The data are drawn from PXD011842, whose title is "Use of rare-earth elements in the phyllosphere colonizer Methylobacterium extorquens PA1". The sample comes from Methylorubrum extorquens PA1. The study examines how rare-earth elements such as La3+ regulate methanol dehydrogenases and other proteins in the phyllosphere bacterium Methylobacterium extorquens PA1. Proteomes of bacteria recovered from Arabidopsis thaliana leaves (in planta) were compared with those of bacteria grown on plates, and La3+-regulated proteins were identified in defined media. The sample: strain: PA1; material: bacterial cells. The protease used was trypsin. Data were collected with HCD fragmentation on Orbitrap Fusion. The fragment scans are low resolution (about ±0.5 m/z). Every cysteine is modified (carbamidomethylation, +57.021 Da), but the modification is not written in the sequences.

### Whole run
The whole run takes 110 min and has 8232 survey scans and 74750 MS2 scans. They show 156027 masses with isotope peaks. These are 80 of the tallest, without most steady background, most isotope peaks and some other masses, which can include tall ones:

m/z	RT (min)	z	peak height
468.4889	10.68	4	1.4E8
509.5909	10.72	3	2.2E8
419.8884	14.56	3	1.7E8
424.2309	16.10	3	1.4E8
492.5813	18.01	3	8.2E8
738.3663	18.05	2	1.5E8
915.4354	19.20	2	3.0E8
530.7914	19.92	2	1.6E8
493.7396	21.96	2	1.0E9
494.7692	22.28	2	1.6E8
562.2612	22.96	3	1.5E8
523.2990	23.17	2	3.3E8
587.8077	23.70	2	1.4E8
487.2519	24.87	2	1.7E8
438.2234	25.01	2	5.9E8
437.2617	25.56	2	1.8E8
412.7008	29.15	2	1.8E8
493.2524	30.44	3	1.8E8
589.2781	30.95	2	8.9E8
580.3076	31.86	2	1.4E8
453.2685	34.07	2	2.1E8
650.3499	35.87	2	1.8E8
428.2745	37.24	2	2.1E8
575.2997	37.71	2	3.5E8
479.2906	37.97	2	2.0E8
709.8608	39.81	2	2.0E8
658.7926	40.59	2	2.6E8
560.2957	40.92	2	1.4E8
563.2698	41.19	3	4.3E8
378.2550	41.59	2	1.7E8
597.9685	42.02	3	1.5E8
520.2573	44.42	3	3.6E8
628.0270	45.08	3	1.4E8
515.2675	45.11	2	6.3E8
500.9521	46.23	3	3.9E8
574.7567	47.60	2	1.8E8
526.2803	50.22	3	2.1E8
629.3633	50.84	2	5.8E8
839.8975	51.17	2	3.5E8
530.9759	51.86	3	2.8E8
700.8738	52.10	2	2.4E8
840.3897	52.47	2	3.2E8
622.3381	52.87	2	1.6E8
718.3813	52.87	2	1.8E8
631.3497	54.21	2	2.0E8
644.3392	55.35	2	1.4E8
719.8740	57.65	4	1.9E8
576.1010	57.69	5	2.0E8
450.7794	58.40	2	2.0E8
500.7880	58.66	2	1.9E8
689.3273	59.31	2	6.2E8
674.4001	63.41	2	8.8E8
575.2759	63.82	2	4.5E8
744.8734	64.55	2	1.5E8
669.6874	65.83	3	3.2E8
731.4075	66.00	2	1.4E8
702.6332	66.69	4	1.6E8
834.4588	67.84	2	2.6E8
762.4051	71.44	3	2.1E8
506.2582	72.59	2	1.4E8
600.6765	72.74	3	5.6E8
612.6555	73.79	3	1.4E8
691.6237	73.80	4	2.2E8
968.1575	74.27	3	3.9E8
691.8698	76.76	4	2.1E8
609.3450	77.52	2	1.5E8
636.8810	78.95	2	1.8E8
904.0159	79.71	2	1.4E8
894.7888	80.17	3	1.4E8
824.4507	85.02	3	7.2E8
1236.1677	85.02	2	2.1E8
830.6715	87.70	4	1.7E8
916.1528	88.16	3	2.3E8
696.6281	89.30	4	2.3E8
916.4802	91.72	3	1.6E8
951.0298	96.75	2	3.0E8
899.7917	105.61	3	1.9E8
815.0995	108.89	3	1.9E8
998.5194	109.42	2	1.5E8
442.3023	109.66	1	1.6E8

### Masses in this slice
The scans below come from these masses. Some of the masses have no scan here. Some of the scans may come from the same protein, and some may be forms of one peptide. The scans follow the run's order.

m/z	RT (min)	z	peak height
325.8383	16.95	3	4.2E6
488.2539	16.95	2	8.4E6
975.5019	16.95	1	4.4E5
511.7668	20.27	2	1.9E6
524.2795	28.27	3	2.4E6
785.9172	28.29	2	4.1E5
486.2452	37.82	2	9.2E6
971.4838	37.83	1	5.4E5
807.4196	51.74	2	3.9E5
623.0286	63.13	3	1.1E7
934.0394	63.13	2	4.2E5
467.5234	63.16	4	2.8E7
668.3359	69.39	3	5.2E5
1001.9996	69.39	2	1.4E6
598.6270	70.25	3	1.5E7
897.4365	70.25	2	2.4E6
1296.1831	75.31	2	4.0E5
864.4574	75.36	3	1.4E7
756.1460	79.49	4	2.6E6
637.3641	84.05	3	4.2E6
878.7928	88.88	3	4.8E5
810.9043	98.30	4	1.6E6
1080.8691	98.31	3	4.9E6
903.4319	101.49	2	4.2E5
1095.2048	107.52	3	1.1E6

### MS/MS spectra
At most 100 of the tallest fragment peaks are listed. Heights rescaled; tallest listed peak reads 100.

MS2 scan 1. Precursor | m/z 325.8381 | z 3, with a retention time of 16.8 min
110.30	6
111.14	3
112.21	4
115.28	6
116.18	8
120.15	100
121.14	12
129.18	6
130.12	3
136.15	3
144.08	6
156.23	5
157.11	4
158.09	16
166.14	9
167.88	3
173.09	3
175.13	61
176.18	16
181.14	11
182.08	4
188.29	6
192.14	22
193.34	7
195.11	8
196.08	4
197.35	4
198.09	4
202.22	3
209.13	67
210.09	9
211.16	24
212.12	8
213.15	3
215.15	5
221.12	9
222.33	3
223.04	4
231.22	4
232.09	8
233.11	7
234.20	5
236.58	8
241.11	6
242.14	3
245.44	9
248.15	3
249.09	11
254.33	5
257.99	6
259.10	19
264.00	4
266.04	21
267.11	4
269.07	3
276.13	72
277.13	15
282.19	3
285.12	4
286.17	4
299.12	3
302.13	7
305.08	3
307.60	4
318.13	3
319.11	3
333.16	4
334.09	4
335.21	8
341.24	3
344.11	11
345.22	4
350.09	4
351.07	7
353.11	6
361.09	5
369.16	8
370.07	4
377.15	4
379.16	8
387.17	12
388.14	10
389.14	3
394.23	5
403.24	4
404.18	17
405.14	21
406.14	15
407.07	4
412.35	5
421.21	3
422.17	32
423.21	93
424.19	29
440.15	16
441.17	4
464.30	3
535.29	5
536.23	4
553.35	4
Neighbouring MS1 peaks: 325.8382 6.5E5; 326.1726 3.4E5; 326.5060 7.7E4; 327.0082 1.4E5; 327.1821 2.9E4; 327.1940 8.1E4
Peak labels:
120.15 → immonium F
423.21 → y3
276.13 → y2
209.13 → b2
175.13 → y1
422.17 → b5-H2O
424.19 → y3 13C
266.04 → b3
259.10 → y2-NH3
440.15 → b5
158.09 → y1-NH3
181.14 → a2
353.11 → b4
553.35 → b6
441.17 → b5 13C
First choice: AHGSSLFTR
Confidence in the match: 0.99
Runners-up: n/a
Source protein: Polyribonucleotide nucleotidyltransferase (pnp, A9W8P8, Methylorubrum extorquens)

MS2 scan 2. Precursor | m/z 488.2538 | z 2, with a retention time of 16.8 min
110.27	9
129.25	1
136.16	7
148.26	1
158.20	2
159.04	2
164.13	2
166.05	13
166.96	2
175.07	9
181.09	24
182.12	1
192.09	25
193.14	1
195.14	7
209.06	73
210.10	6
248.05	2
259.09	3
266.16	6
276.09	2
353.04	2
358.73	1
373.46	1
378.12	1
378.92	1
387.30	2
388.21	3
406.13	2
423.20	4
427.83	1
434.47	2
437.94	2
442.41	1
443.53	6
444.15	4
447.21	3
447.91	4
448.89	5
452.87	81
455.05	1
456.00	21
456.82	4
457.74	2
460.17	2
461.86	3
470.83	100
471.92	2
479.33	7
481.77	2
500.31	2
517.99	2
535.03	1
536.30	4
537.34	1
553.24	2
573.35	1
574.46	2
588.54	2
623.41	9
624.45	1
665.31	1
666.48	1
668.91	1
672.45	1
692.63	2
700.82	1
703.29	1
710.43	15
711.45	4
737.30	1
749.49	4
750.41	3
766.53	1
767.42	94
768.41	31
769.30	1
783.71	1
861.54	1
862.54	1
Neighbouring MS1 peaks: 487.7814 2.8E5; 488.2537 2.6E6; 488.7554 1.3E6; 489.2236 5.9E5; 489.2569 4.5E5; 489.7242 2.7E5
Same neutral mass as scan 1, in a different charge state and at about the same time. Shared peaks include scan 1's b2, b3, b4, b6 and y1.
Peak labels:
767.42 → y7
452.87 → y8++
209.06 → b2
768.41 → y7 13C
192.09 → b2-NH3
181.09 → a2
710.43 → y6
110.27 → immonium H
175.07 → y1
623.41 → y5
479.33 → parent-H2O++
266.16 → b3
711.45 → y6 13C
749.49 → y7-H2O
536.30 → y4
259.09 → y2-NH3
353.04 → b4
248.05 → b3-H2O
158.20 → y1-NH3
553.24 → b6
537.34 → y4 13C
624.45 → y5 13C
First choice: AHGSSLFTR
Confidence in the match: 0.99
Runners-up: n/a
Source protein: Polyribonucleotide nucleotidyltransferase (pnp, A9W8P8, Methylorubrum extorquens)

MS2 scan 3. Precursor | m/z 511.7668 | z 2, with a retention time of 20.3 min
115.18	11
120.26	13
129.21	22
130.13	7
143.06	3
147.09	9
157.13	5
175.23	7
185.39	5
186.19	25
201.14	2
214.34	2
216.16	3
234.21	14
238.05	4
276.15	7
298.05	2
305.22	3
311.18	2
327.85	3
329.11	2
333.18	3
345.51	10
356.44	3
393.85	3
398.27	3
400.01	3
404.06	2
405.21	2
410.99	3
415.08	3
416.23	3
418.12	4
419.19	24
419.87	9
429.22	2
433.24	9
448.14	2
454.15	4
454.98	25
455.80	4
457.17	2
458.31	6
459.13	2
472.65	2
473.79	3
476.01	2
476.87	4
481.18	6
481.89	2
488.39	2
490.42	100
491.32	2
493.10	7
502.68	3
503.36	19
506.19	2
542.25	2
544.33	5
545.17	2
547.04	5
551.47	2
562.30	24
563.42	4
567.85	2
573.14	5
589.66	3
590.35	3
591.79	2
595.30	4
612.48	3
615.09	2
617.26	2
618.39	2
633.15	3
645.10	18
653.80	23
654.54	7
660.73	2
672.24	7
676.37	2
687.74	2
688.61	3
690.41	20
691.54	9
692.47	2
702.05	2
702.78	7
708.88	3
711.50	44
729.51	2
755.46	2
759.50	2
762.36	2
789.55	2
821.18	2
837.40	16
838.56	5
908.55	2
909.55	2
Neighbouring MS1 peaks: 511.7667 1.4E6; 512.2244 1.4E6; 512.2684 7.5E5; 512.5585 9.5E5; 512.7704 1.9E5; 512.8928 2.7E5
Peak labels:
454.98 → y8++
186.19 → b2
419.19 → y7++
562.30 → y5
129.21 → y1-H2O
690.41 → y6
837.40 → y7
234.21 → y2
120.26 → immonium F
115.18 → b1
147.09 → y1
691.54 → y6 13C
433.24 → y4
544.33 → y5-H2O
838.56 → y7 13C
563.42 → y5 13C
216.16 → y2-H2O
333.18 → b3
305.22 → a3
590.35 → b5
789.55 → b7
908.55 → y8
545.17 → y5-H2O 13C
First choice: (+43.01)-AAFKEAQSK
Confidence in the match: 0.90
Runners-up: n/a
Source protein: Polyribonucleotide nucleotidyltransferase (pnp, A9W8P8, Methylorubrum extorquens)

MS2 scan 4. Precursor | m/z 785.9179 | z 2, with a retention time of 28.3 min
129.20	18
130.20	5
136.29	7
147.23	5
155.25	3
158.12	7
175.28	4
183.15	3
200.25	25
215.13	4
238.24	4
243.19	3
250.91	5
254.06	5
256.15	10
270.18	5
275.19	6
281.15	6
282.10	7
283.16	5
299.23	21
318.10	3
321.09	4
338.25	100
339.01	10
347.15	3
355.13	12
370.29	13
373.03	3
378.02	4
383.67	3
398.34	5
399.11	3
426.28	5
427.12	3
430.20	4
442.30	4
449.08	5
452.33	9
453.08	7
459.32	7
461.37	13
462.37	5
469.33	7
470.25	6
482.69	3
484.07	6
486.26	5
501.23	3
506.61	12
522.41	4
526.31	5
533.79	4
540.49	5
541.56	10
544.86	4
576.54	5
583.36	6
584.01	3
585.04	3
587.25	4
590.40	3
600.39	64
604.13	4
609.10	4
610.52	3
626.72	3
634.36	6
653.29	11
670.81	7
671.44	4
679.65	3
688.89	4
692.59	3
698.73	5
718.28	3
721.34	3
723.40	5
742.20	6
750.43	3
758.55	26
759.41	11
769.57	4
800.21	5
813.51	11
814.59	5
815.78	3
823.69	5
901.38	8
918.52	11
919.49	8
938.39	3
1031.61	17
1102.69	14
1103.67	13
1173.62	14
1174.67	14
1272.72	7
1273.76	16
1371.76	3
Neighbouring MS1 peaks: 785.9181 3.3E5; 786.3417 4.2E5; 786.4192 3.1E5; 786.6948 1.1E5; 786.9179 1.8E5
Peak labels:
758.55 → y7
200.25 → b2
299.23 → b3
129.20 → y1-H2O
1031.61 → y9
1102.69 → y10
1173.62 → y11
461.37 → y4
370.29 → a4
759.41 → y7 13C
813.51 → b8
918.52 → y8
452.33 → b5-NH3
919.49 → y8 13C
469.33 → b5
1272.72 → y12
275.19 → y2
462.37 → y4 13C
147.23 → y1
814.59 → b8 13C
398.34 → b4
540.49 → b6
522.41 → b6-H2O
1371.76 → y13
183.15 → b2-NH3
590.40 → y5
First choice: AKVVAALCPAEGEQK
Confidence in the match: 0.99
Runners-up: n/a
Source protein: Polyribonucleotide nucleotidyltransferase (pnp, A9W8P8, Methylorubrum extorquens)

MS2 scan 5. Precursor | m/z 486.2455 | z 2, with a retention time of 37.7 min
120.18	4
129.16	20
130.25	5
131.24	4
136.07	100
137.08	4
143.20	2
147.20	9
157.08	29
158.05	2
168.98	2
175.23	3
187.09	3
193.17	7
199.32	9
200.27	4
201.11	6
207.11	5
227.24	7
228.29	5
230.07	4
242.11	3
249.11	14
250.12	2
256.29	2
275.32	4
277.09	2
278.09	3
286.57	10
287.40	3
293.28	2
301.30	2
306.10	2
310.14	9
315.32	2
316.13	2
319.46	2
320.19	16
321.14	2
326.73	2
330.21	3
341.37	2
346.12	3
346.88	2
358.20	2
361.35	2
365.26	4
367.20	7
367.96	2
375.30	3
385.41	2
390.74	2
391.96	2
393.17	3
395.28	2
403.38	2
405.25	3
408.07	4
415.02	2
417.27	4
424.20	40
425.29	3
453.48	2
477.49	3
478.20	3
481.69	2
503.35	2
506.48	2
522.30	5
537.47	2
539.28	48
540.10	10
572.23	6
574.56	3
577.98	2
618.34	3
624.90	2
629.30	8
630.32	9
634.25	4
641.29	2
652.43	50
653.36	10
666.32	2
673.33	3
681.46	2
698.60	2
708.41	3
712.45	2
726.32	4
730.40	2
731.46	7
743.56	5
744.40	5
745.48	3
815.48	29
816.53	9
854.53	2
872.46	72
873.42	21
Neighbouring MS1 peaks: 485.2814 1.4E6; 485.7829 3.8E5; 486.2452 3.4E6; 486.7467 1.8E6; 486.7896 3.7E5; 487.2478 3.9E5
Peak labels:
136.07 → immonium Y
872.46 → y8
652.43 → y6
539.28 → y5
424.20 → y4
157.08 → b2
815.48 → y7
873.42 → y8 13C
129.16 → a2 or y1-H2O
320.19 → b3
653.36 → y6 13C
540.10 → y5 13C
816.53 → y7 13C
147.20 → y1
310.14 → y2
367.20 → y3
522.30 → y5-NH3
425.29 → y4 13C
First choice: VGYLN(+0.98)GGYK
Confidence in the match: 0.99
Runners-up: n/a
Source protein: Polyribonucleotide nucleotidyltransferase (pnp, A9W8P8, Methylorubrum extorquens)

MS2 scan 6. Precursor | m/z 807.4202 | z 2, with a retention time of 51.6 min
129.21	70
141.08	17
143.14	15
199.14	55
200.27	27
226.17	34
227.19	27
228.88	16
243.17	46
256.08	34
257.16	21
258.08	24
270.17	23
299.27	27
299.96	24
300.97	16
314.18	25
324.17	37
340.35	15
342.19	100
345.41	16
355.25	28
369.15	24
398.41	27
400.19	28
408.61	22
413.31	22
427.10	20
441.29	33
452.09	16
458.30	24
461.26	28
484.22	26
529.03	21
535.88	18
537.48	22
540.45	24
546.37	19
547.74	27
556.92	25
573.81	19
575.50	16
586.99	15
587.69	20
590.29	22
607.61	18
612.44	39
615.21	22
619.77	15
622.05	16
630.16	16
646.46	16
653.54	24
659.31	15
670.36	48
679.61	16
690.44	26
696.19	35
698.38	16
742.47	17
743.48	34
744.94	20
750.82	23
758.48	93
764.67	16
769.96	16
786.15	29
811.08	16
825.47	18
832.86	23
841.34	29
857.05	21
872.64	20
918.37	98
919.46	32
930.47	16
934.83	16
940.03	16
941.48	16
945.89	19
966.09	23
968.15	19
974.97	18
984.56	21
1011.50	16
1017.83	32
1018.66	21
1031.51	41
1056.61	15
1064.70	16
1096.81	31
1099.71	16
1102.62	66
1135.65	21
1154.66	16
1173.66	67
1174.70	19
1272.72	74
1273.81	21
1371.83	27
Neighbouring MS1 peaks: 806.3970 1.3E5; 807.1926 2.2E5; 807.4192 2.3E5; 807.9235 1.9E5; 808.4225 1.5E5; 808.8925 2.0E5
Against scan 4, this peptide measures about 43.00 Da heavier. Recurring here: that scan's y5, y7, y8, y9, y10, y11, y12 and y13. Moved by the same mass: scan 4's b2 to 243.17, b3 to 342.19, b4 to 441.29.
Peak labels:
342.19 → b3
918.37 → y8
758.48 → y7
1272.72 → y12
129.21 → y1-H2O
1173.66 → y11
1102.62 → y10
670.36 → b13++
243.17 → b2
1031.51 → y9
324.17 → b3-H2O
226.17 → b2-NH3
441.29 → b4
919.46 → y8 13C
461.26 → y4
1371.83 → y13
314.18 → a3
590.29 → y5
413.31 → a4
1135.65 → b11-H2O
1273.81 → y12 13C
1174.70 → y11 13C
First choice: AK(+43.01)VVAALCPAEGEQK
Confidence in the match: 0.75
Runners-up: (+43.01)-AKVVAALCPAEGEQK (0.10)
These differ only in where the modification sits.
Source protein: Polyribonucleotide nucleotidyltransferase (pnp, A9W8P8, Methylorubrum extorquens)

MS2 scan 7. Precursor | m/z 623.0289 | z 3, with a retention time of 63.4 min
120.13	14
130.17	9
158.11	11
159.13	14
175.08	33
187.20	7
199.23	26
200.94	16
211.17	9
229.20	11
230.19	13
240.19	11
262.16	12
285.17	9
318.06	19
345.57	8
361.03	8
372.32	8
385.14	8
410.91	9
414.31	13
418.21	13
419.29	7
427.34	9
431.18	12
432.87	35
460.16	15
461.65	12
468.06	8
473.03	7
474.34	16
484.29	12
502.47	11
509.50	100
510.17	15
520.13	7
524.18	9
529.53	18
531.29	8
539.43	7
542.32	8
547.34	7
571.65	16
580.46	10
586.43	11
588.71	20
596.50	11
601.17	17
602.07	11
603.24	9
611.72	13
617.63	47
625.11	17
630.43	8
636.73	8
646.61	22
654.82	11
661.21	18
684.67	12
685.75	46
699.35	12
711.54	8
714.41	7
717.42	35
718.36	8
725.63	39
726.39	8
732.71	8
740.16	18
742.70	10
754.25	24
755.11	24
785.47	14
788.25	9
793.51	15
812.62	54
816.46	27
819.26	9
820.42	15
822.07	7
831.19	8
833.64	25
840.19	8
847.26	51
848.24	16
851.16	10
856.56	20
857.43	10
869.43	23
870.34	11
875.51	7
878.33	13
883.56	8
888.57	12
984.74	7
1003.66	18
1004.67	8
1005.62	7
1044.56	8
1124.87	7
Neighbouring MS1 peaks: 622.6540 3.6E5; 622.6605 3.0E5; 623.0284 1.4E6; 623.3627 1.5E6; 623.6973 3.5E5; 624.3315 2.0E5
Peak labels:
509.50 → y12+++
847.26 → b14++
685.75 → y11++
725.63 → b12++
432.87 → b7++
175.08 → y1
199.23 → a2
754.25 → b13++
646.61 → y5
1003.66 → y8
661.21 → b11++
793.51 → y6
159.13 → immonium W
120.13 → immonium F
418.21 → y3
611.72 → b10++
502.47 → y8++
580.46 → y9++
1004.67 → y8 13C
547.34 → y4
First choice: LIDRPIRPLFVEGWR
Confidence in the match: 0.98
Runners-up: n/a
Source protein: Polyribonucleotide nucleotidyltransferase (pnp, A9W8P8, Methylorubrum extorquens)

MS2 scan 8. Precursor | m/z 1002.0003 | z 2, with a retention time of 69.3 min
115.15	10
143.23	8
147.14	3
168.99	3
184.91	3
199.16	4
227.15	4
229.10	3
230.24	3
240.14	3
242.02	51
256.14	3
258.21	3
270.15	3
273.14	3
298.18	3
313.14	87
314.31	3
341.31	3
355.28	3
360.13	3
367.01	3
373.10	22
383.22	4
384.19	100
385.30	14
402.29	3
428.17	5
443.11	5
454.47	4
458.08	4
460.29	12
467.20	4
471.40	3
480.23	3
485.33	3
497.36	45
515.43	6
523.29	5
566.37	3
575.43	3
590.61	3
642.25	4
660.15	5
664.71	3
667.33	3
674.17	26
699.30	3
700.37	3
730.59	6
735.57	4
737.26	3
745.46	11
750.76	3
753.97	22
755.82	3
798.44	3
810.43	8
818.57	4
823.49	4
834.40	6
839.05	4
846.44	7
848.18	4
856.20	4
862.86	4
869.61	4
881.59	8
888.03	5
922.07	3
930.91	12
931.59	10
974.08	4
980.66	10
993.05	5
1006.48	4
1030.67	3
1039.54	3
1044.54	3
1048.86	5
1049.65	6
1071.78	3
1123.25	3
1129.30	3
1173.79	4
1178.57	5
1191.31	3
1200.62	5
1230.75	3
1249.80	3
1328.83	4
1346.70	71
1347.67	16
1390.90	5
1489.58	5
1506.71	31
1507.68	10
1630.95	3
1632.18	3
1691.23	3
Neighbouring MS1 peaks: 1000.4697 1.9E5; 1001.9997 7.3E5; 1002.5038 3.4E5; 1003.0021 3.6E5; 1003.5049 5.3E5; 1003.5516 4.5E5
Peak labels:
384.19 → b4
313.14 → b3
1346.70 → y12
242.02 → b2
497.36 → b5
1506.71 → y13
674.17 → y12++
753.97 → y13++
373.10 → y3
1347.67 → y12 13C
385.30 → b4 13C
460.29 → y4
930.91 → y17++
115.15 → a1
1507.68 → y13 13C
143.23 → b1
1049.65 → y9
1178.57 → y10
1489.58 → y13-NH3
735.57 → y6
258.21 → y2-H2O
1630.95 → b15
355.28 → y3-H2O
147.14 → y1
First choice: (+43.01)-VVAALCPAEGEQKFSPEK
Confidence in the match: 0.90
Runners-up: n/a
Source protein: Polyribonucleotide nucleotidyltransferase (pnp, A9W8P8, Methylorubrum extorquens)

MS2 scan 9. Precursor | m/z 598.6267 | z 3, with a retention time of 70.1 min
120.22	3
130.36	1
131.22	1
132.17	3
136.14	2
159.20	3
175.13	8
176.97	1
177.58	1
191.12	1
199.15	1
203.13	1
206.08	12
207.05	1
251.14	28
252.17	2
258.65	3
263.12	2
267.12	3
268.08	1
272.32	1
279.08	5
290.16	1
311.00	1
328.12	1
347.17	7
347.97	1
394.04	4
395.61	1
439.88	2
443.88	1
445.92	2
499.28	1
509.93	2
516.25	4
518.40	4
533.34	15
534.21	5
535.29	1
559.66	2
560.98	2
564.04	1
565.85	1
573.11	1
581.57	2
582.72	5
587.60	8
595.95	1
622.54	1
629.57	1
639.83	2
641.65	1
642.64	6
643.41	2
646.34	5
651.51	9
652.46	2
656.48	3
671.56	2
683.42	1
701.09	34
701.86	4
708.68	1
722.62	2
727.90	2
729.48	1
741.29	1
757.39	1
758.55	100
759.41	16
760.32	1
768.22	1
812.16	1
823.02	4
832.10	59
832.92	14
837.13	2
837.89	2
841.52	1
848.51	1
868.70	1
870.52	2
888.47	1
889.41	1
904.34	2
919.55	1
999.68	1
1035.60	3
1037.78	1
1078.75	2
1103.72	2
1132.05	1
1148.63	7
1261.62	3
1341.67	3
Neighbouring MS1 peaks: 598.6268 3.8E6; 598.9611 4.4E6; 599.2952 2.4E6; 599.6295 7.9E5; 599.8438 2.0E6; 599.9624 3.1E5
Peak labels:
758.55 → y12++
832.10 → y13++
701.09 → y11++
251.14 → a2
533.34 → y4
651.51 → y10++
175.13 → y1
587.60 → y9++
1148.63 → b9
347.17 → y3
646.34 → y5
279.08 → b2
534.21 → y4 13C
823.02 → y13-H2O++
518.40 → b8++
516.25 → y4-NH3
394.04 → b3
120.22 → immonium F
159.20 → immonium W
1035.60 → b8
1261.62 → b10
267.12 → y4++
First choice: MFDVQREELIWGDR
Confidence in the match: 0.99
Runners-up: n/a
Source protein: Polyribonucleotide nucleotidyltransferase (pnp, A9W8P8, Methylorubrum extorquens)

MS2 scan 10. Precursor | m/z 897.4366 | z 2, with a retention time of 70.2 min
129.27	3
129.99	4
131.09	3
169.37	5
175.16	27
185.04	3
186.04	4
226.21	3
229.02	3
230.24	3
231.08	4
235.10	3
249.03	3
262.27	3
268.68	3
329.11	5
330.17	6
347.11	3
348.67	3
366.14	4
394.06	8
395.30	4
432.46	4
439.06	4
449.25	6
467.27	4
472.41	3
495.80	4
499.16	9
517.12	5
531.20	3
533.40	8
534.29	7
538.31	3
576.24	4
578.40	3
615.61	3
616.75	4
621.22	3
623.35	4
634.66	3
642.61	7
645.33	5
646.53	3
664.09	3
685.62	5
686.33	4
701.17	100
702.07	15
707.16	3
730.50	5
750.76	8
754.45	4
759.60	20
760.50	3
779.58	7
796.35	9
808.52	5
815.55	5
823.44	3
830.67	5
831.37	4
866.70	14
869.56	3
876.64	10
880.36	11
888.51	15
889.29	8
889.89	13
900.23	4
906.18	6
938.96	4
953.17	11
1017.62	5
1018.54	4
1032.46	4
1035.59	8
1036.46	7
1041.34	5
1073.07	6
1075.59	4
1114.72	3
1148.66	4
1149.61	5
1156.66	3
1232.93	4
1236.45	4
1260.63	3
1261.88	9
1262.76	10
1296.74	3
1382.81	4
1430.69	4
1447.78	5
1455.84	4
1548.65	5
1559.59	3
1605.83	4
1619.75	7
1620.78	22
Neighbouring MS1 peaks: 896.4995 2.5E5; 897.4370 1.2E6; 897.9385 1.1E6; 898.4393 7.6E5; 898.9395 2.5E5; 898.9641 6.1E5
Same neutral mass as scan 9, in a different charge state and at about the same time. Shared peaks include that scan's b8, b9, b10, y1, y3, y4 and y11++.
Peak labels:
701.17 → y11++
175.16 → y1
759.60 → y6
1261.88 → b10
1035.59 → b8
533.40 → y4
1619.75 → b13
1036.46 → b8 13C
330.17 → y3-NH3
1447.78 → b11
1148.66 → b9
366.14 → a3
1382.81 → y11-H2O
1430.69 → b11-NH3
347.11 → y3
621.22 → b5
1156.66 → y9-NH3
First choice: MFDVQREELIWGDR
Confidence in the match: 0.99
Runners-up: n/a
Source protein: Polyribonucleotide nucleotidyltransferase (pnp, A9W8P8, Methylorubrum extorquens)

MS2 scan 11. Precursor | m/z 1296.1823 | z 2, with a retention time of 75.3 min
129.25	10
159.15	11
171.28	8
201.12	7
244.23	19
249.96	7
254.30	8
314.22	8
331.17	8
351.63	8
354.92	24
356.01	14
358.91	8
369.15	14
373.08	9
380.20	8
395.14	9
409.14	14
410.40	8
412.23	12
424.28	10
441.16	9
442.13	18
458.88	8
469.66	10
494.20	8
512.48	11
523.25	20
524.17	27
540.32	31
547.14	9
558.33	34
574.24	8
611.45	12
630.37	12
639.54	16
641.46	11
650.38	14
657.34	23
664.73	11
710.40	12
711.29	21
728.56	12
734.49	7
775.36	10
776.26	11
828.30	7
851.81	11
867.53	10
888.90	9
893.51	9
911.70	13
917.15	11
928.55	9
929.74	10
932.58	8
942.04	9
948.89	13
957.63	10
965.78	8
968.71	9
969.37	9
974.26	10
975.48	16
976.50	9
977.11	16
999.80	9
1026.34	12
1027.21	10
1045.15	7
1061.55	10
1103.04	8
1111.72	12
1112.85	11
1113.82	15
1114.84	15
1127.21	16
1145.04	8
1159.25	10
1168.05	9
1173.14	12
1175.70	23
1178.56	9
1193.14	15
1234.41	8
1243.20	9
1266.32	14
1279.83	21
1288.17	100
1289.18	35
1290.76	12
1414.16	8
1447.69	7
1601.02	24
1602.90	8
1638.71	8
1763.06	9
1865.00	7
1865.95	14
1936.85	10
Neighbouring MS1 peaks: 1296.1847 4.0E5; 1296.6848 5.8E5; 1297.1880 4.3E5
Peak labels:
1288.17 → parent-NH3++
558.33 → b6 or y5
540.32 → b6-H2O
657.34 → b7
711.29 → b8-NH3
244.23 → y2
442.13 → b5-NH3
975.48 → b10-NH3
611.45 → y6-H2O
728.56 → y7 or b8
710.40 → b8-H2O
129.25 → y1-H2O
1763.06 → y17
441.16 → b5-H2O
976.50 → b10-NH3 13C
928.55 → y9
1178.56 → b12
932.58 → y18++
First choice: QADGSVVATYGETTVLATVVAGKEPK
Confidence in the match: 0.90
Runners-up: n/a
Source protein: Polyribonucleotide nucleotidyltransferase (pnp, A9W8P8, Methylorubrum extorquens)

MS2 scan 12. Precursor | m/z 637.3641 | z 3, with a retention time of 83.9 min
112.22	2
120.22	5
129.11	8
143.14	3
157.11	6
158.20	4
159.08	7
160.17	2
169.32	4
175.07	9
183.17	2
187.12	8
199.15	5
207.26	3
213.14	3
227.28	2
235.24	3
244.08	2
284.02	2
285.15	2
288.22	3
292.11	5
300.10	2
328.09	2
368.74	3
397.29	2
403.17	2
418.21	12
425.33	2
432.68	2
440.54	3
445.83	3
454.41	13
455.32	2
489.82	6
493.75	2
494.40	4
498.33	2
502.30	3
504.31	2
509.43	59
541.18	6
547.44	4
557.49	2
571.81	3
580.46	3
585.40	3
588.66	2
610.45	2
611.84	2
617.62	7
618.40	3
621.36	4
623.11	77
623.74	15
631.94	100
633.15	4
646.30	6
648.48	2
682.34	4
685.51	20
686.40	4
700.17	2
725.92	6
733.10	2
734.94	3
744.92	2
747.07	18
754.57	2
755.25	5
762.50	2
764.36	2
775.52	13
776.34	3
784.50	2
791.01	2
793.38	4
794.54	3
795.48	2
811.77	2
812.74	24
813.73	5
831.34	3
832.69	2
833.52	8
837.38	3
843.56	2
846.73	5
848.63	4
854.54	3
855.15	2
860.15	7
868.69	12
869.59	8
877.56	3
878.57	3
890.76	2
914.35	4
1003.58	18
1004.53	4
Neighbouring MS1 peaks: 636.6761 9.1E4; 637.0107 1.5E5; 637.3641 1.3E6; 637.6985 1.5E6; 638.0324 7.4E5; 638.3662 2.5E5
Compared with scan 7, the neutral mass is about 43.01 Da heavier. Recurring here: scan 7's y1, y3, y5, y6, y8, y11++ and y12+++. Shifted by that mass, divided by the ion's charge: scan 7's b7++ to 454.41, b12++ to 747.07, b13++ to 775.52.
Peak labels:
509.43 → y12+++
685.51 → y11++
747.07 → b12++
1003.58 → y8
623.74 → b10-H2O++
775.52 → b13++
454.41 → b7++
418.21 → y3
868.69 → b14++ or y14-H2O++
175.07 → y1
129.11 → a1
159.08 → immonium W
646.30 → y5
621.36 → b5-NH3
793.38 → y6
First choice: (+43.01)-LIDRPIRPLFVEGWR
Confidence in the match: 0.80
Runners-up: n/a
Source protein: Polyribonucleotide nucleotidyltransferase (pnp, A9W8P8, Methylorubrum extorquens), if the peptide is right

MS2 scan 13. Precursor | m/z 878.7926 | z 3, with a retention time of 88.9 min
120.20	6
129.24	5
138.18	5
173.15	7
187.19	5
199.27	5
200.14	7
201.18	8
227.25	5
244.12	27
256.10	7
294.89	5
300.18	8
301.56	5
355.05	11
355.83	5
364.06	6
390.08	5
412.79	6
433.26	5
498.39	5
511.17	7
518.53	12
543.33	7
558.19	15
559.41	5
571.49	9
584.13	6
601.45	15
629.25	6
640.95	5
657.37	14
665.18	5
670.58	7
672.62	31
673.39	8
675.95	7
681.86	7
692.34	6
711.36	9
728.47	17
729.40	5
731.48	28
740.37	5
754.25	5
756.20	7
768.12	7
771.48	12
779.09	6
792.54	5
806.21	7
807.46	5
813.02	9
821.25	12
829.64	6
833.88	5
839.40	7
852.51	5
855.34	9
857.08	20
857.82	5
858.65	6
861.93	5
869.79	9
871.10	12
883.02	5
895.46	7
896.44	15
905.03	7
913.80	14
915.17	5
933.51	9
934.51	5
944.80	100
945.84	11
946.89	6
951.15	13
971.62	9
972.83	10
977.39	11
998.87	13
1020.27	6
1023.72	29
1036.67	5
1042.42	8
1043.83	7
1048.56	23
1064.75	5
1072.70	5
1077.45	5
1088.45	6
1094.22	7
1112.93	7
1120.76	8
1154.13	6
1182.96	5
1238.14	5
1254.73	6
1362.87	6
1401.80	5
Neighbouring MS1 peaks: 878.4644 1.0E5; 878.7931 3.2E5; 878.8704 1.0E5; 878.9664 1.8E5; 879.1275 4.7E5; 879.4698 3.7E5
Relative to scan 11, this peptide measures about 43.01 Da heavier. Recurring here: scan 11's b7 and y2. Shifted by that mass: that scan's y9 to 971.62.
Peak labels:
672.62 → y6
731.48 → b15-H2O++
244.12 → y2
728.47 → b8
601.45 → y5
558.19 → b6
657.37 → b7
771.48 → y7
355.05 → b4-NH3 or y3-H2O
971.62 → y9
711.36 → b8-NH3
200.14 → b2
1254.73 → y12
829.64 → b9
883.02 → b18++
852.51 → y8-H2O
729.40 → b8 13C
First choice: QADGSVVATYGETTVLATVVAGK(+43.01)EPK
Confidence in the match: 0.85
Runners-up: n/a
Source protein: Polyribonucleotide nucleotidyltransferase (pnp, A9W8P8, Methylorubrum extorquens)

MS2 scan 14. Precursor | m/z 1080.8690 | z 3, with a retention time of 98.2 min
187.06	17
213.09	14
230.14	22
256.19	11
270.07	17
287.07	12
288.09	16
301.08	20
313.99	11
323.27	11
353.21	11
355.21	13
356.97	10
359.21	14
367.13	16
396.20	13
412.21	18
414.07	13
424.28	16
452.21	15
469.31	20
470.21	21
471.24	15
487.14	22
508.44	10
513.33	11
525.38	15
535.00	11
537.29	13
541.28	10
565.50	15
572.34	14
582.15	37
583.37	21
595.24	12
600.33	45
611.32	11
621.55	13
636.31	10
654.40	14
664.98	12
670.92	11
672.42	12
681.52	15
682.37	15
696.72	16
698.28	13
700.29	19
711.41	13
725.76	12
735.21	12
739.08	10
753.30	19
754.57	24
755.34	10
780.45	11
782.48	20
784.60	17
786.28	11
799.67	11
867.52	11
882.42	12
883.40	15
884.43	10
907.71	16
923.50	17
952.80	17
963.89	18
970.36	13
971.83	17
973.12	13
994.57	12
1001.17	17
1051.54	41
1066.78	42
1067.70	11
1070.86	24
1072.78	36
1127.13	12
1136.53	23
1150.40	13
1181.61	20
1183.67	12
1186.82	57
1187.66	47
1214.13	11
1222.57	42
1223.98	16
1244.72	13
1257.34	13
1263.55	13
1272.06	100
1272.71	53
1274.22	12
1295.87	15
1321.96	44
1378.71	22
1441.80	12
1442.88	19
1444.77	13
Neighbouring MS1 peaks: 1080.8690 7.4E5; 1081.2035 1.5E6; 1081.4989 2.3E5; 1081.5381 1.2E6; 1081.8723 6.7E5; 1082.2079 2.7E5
Peak labels:
1272.06 → y23++
1186.82 → y21++
600.33 → b6
1222.57 → y22++
1066.78 → y9
487.14 → b5
470.21 → b5-NH3
1181.61 → y10
469.31 → b5-H2O
753.30 → y6
187.06 → b2
270.07 → b3-H2O
288.09 → b3
907.71 → y15++
682.37 → b7-NH3
1244.72 → b24++
882.42 → y7
1441.80 → y12
595.24 → y4
1067.70 → y9 13C
780.45 → b8-H2O
First choice: GETQALVVATLGTGEDEQFIDALEGTYKER
Confidence in the match: 0.98
Runners-up: n/a
Source protein: Polyribonucleotide nucleotidyltransferase (pnp, A9W8P8, Methylorubrum extorquens)

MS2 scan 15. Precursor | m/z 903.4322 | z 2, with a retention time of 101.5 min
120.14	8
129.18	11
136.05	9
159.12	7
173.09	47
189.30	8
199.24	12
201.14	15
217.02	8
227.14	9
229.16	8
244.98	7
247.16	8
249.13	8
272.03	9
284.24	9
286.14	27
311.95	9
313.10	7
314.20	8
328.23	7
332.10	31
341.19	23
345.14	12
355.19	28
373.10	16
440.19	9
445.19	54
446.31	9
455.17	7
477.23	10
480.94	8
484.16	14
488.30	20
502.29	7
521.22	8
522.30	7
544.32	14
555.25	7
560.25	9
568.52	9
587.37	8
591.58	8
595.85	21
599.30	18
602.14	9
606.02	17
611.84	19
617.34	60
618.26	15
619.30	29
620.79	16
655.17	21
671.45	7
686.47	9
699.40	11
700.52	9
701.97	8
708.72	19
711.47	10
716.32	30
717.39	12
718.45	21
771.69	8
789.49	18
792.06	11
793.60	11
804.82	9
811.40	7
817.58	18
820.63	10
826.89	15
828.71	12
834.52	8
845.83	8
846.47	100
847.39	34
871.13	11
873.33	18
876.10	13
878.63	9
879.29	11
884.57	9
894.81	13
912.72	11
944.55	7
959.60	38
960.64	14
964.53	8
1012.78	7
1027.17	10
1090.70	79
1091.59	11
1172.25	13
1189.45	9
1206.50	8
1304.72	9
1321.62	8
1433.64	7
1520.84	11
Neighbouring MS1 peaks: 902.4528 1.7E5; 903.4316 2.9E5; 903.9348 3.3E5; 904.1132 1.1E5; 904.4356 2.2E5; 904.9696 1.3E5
Peak labels:
846.47 → y8
1090.70 → y10
617.34 → b5
173.09 → b1
959.60 → y9
716.32 → b6
619.30 → y5
355.19 → b3-H2O
286.14 → b2
341.19 → y3
718.45 → y6
488.30 → y4
599.30 → b5-H2O
789.49 → y7
817.58 → y15++
373.10 → b3
618.26 → b5 13C
960.64 → y9 13C
484.16 → b4-H2O
345.14 → a3
1091.59 → y10 13C
1520.84 → y14
129.18 → y1-H2O
284.24 → y2
1304.72 → y12
120.14 → immonium F
502.29 → b4
1433.64 → y13
First choice: (+43.01)-ELSEDVMLGAVMFGHK
Confidence in the match: 0.90
Runners-up: n/a
Source protein: Polyribonucleotide nucleotidyltransferase (pnp, A9W8P8, Methylorubrum extorquens)

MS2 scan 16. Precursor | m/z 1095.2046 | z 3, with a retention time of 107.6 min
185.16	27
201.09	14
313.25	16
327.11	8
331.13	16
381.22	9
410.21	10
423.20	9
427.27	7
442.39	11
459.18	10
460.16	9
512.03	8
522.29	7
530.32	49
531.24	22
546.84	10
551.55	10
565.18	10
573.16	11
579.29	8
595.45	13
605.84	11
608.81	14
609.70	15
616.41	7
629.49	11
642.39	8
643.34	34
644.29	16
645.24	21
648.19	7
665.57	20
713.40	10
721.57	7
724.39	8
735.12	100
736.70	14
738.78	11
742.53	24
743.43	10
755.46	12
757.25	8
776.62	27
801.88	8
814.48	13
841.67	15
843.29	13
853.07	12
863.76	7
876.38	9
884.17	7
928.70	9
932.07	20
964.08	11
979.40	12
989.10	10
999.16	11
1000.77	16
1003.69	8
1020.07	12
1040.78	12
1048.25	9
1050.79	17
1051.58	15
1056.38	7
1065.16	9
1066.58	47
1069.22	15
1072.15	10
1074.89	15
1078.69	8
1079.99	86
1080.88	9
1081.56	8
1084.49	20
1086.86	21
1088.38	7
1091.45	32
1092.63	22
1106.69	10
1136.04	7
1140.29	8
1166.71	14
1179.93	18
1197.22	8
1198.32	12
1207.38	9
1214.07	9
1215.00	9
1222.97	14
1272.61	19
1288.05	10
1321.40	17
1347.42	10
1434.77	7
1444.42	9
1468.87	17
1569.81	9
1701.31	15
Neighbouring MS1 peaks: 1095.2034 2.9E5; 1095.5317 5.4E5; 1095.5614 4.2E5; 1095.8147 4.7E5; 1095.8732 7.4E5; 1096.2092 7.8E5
Relative to scan 14, this peptide measures about 43.01 Da heavier. The peaks in common include scan 14's y4 and y9. Shifted by that mass: that scan's b3 to 331.13, b5 to 530.32, b6 to 643.34.
Peak labels:
1079.99 → y19++
530.32 → b5
1066.58 → y9
643.34 → b6
742.53 → b7
531.24 → b5 13C
1321.40 → y24++
1000.77 → y17++
331.13 → b3
644.29 → b6 13C
595.45 → y4
743.43 → b7 13C
459.18 → b4
1569.81 → y13
724.39 → b7-H2O
721.57 → y12++
First choice: (+43.01)-GETQALVVATLGTGEDEQFIDALEGTYKER
Confidence in the match: 0.85
Runners-up: n/a
Source protein: Polyribonucleotide nucleotidyltransferase (pnp, A9W8P8, Methylorubrum extorquens)

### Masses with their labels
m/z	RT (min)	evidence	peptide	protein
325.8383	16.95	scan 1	AHGSSLFTR	pnp
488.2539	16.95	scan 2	AHGSSLFTR	pnp
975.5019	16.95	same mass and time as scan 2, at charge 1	AHGSSLFTR	pnp
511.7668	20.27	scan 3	(+43.01)-AAFKEAQSK	pnp
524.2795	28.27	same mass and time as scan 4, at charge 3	AKVVAALCPAEGEQK	pnp
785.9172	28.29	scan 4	AKVVAALCPAEGEQK	pnp
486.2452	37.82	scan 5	VGYLN(+0.98)GGYK	pnp
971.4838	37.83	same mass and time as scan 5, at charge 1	VGYLN(+0.98)GGYK	pnp
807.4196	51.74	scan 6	AK(+43.01)VVAALCPAEGEQK (site uncertain)	pnp
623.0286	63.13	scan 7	LIDRPIRPLFVEGWR	pnp
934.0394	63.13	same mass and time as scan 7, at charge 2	LIDRPIRPLFVEGWR	pnp
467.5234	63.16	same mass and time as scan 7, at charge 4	LIDRPIRPLFVEGWR	pnp
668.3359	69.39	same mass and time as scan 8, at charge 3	(+43.01)-VVAALCPAEGEQKFSPEK	pnp
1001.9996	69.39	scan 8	(+43.01)-VVAALCPAEGEQKFSPEK	pnp
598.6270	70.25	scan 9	MFDVQREELIWGDR	pnp
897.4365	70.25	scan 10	MFDVQREELIWGDR	pnp
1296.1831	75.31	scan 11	QADGSVVATYGETTVLATVVAGKEPK	pnp
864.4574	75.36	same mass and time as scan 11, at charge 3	QADGSVVATYGETTVLATVVAGKEPK	pnp
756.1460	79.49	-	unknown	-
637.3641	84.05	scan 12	(+43.01)-LIDRPIRPLFVEGWR (uncertain)	pnp, if the peptide is right
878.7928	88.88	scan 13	QADGSVVATYGETTVLATVVAGK(+43.01)EPK	pnp
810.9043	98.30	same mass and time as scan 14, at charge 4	GETQALVVATLGTGEDEQFIDALEGTYKER	pnp
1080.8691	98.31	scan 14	GETQALVVATLGTGEDEQFIDALEGTYKER	pnp
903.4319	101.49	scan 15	(+43.01)-ELSEDVMLGAVMFGHK	pnp
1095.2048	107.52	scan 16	(+43.01)-GETQALVVATLGTGEDEQFIDALEGTYKER	pnp

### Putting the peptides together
- Scans 1, 2, 3, 4, 5, 6, 7, 8, 9, 10, 11, 13, 14, 15 and 16: 10 peptides of Polyribonucleotide nucleotidyltransferase (pnp, A9W8P8, Methylorubrum extorquens). These scans cover residues 1-14, 26-51, 94-108, 154-162, 195-210, 274-293, 296-304 and 338-376 of its 745 residues. Scan 12 may belong here too.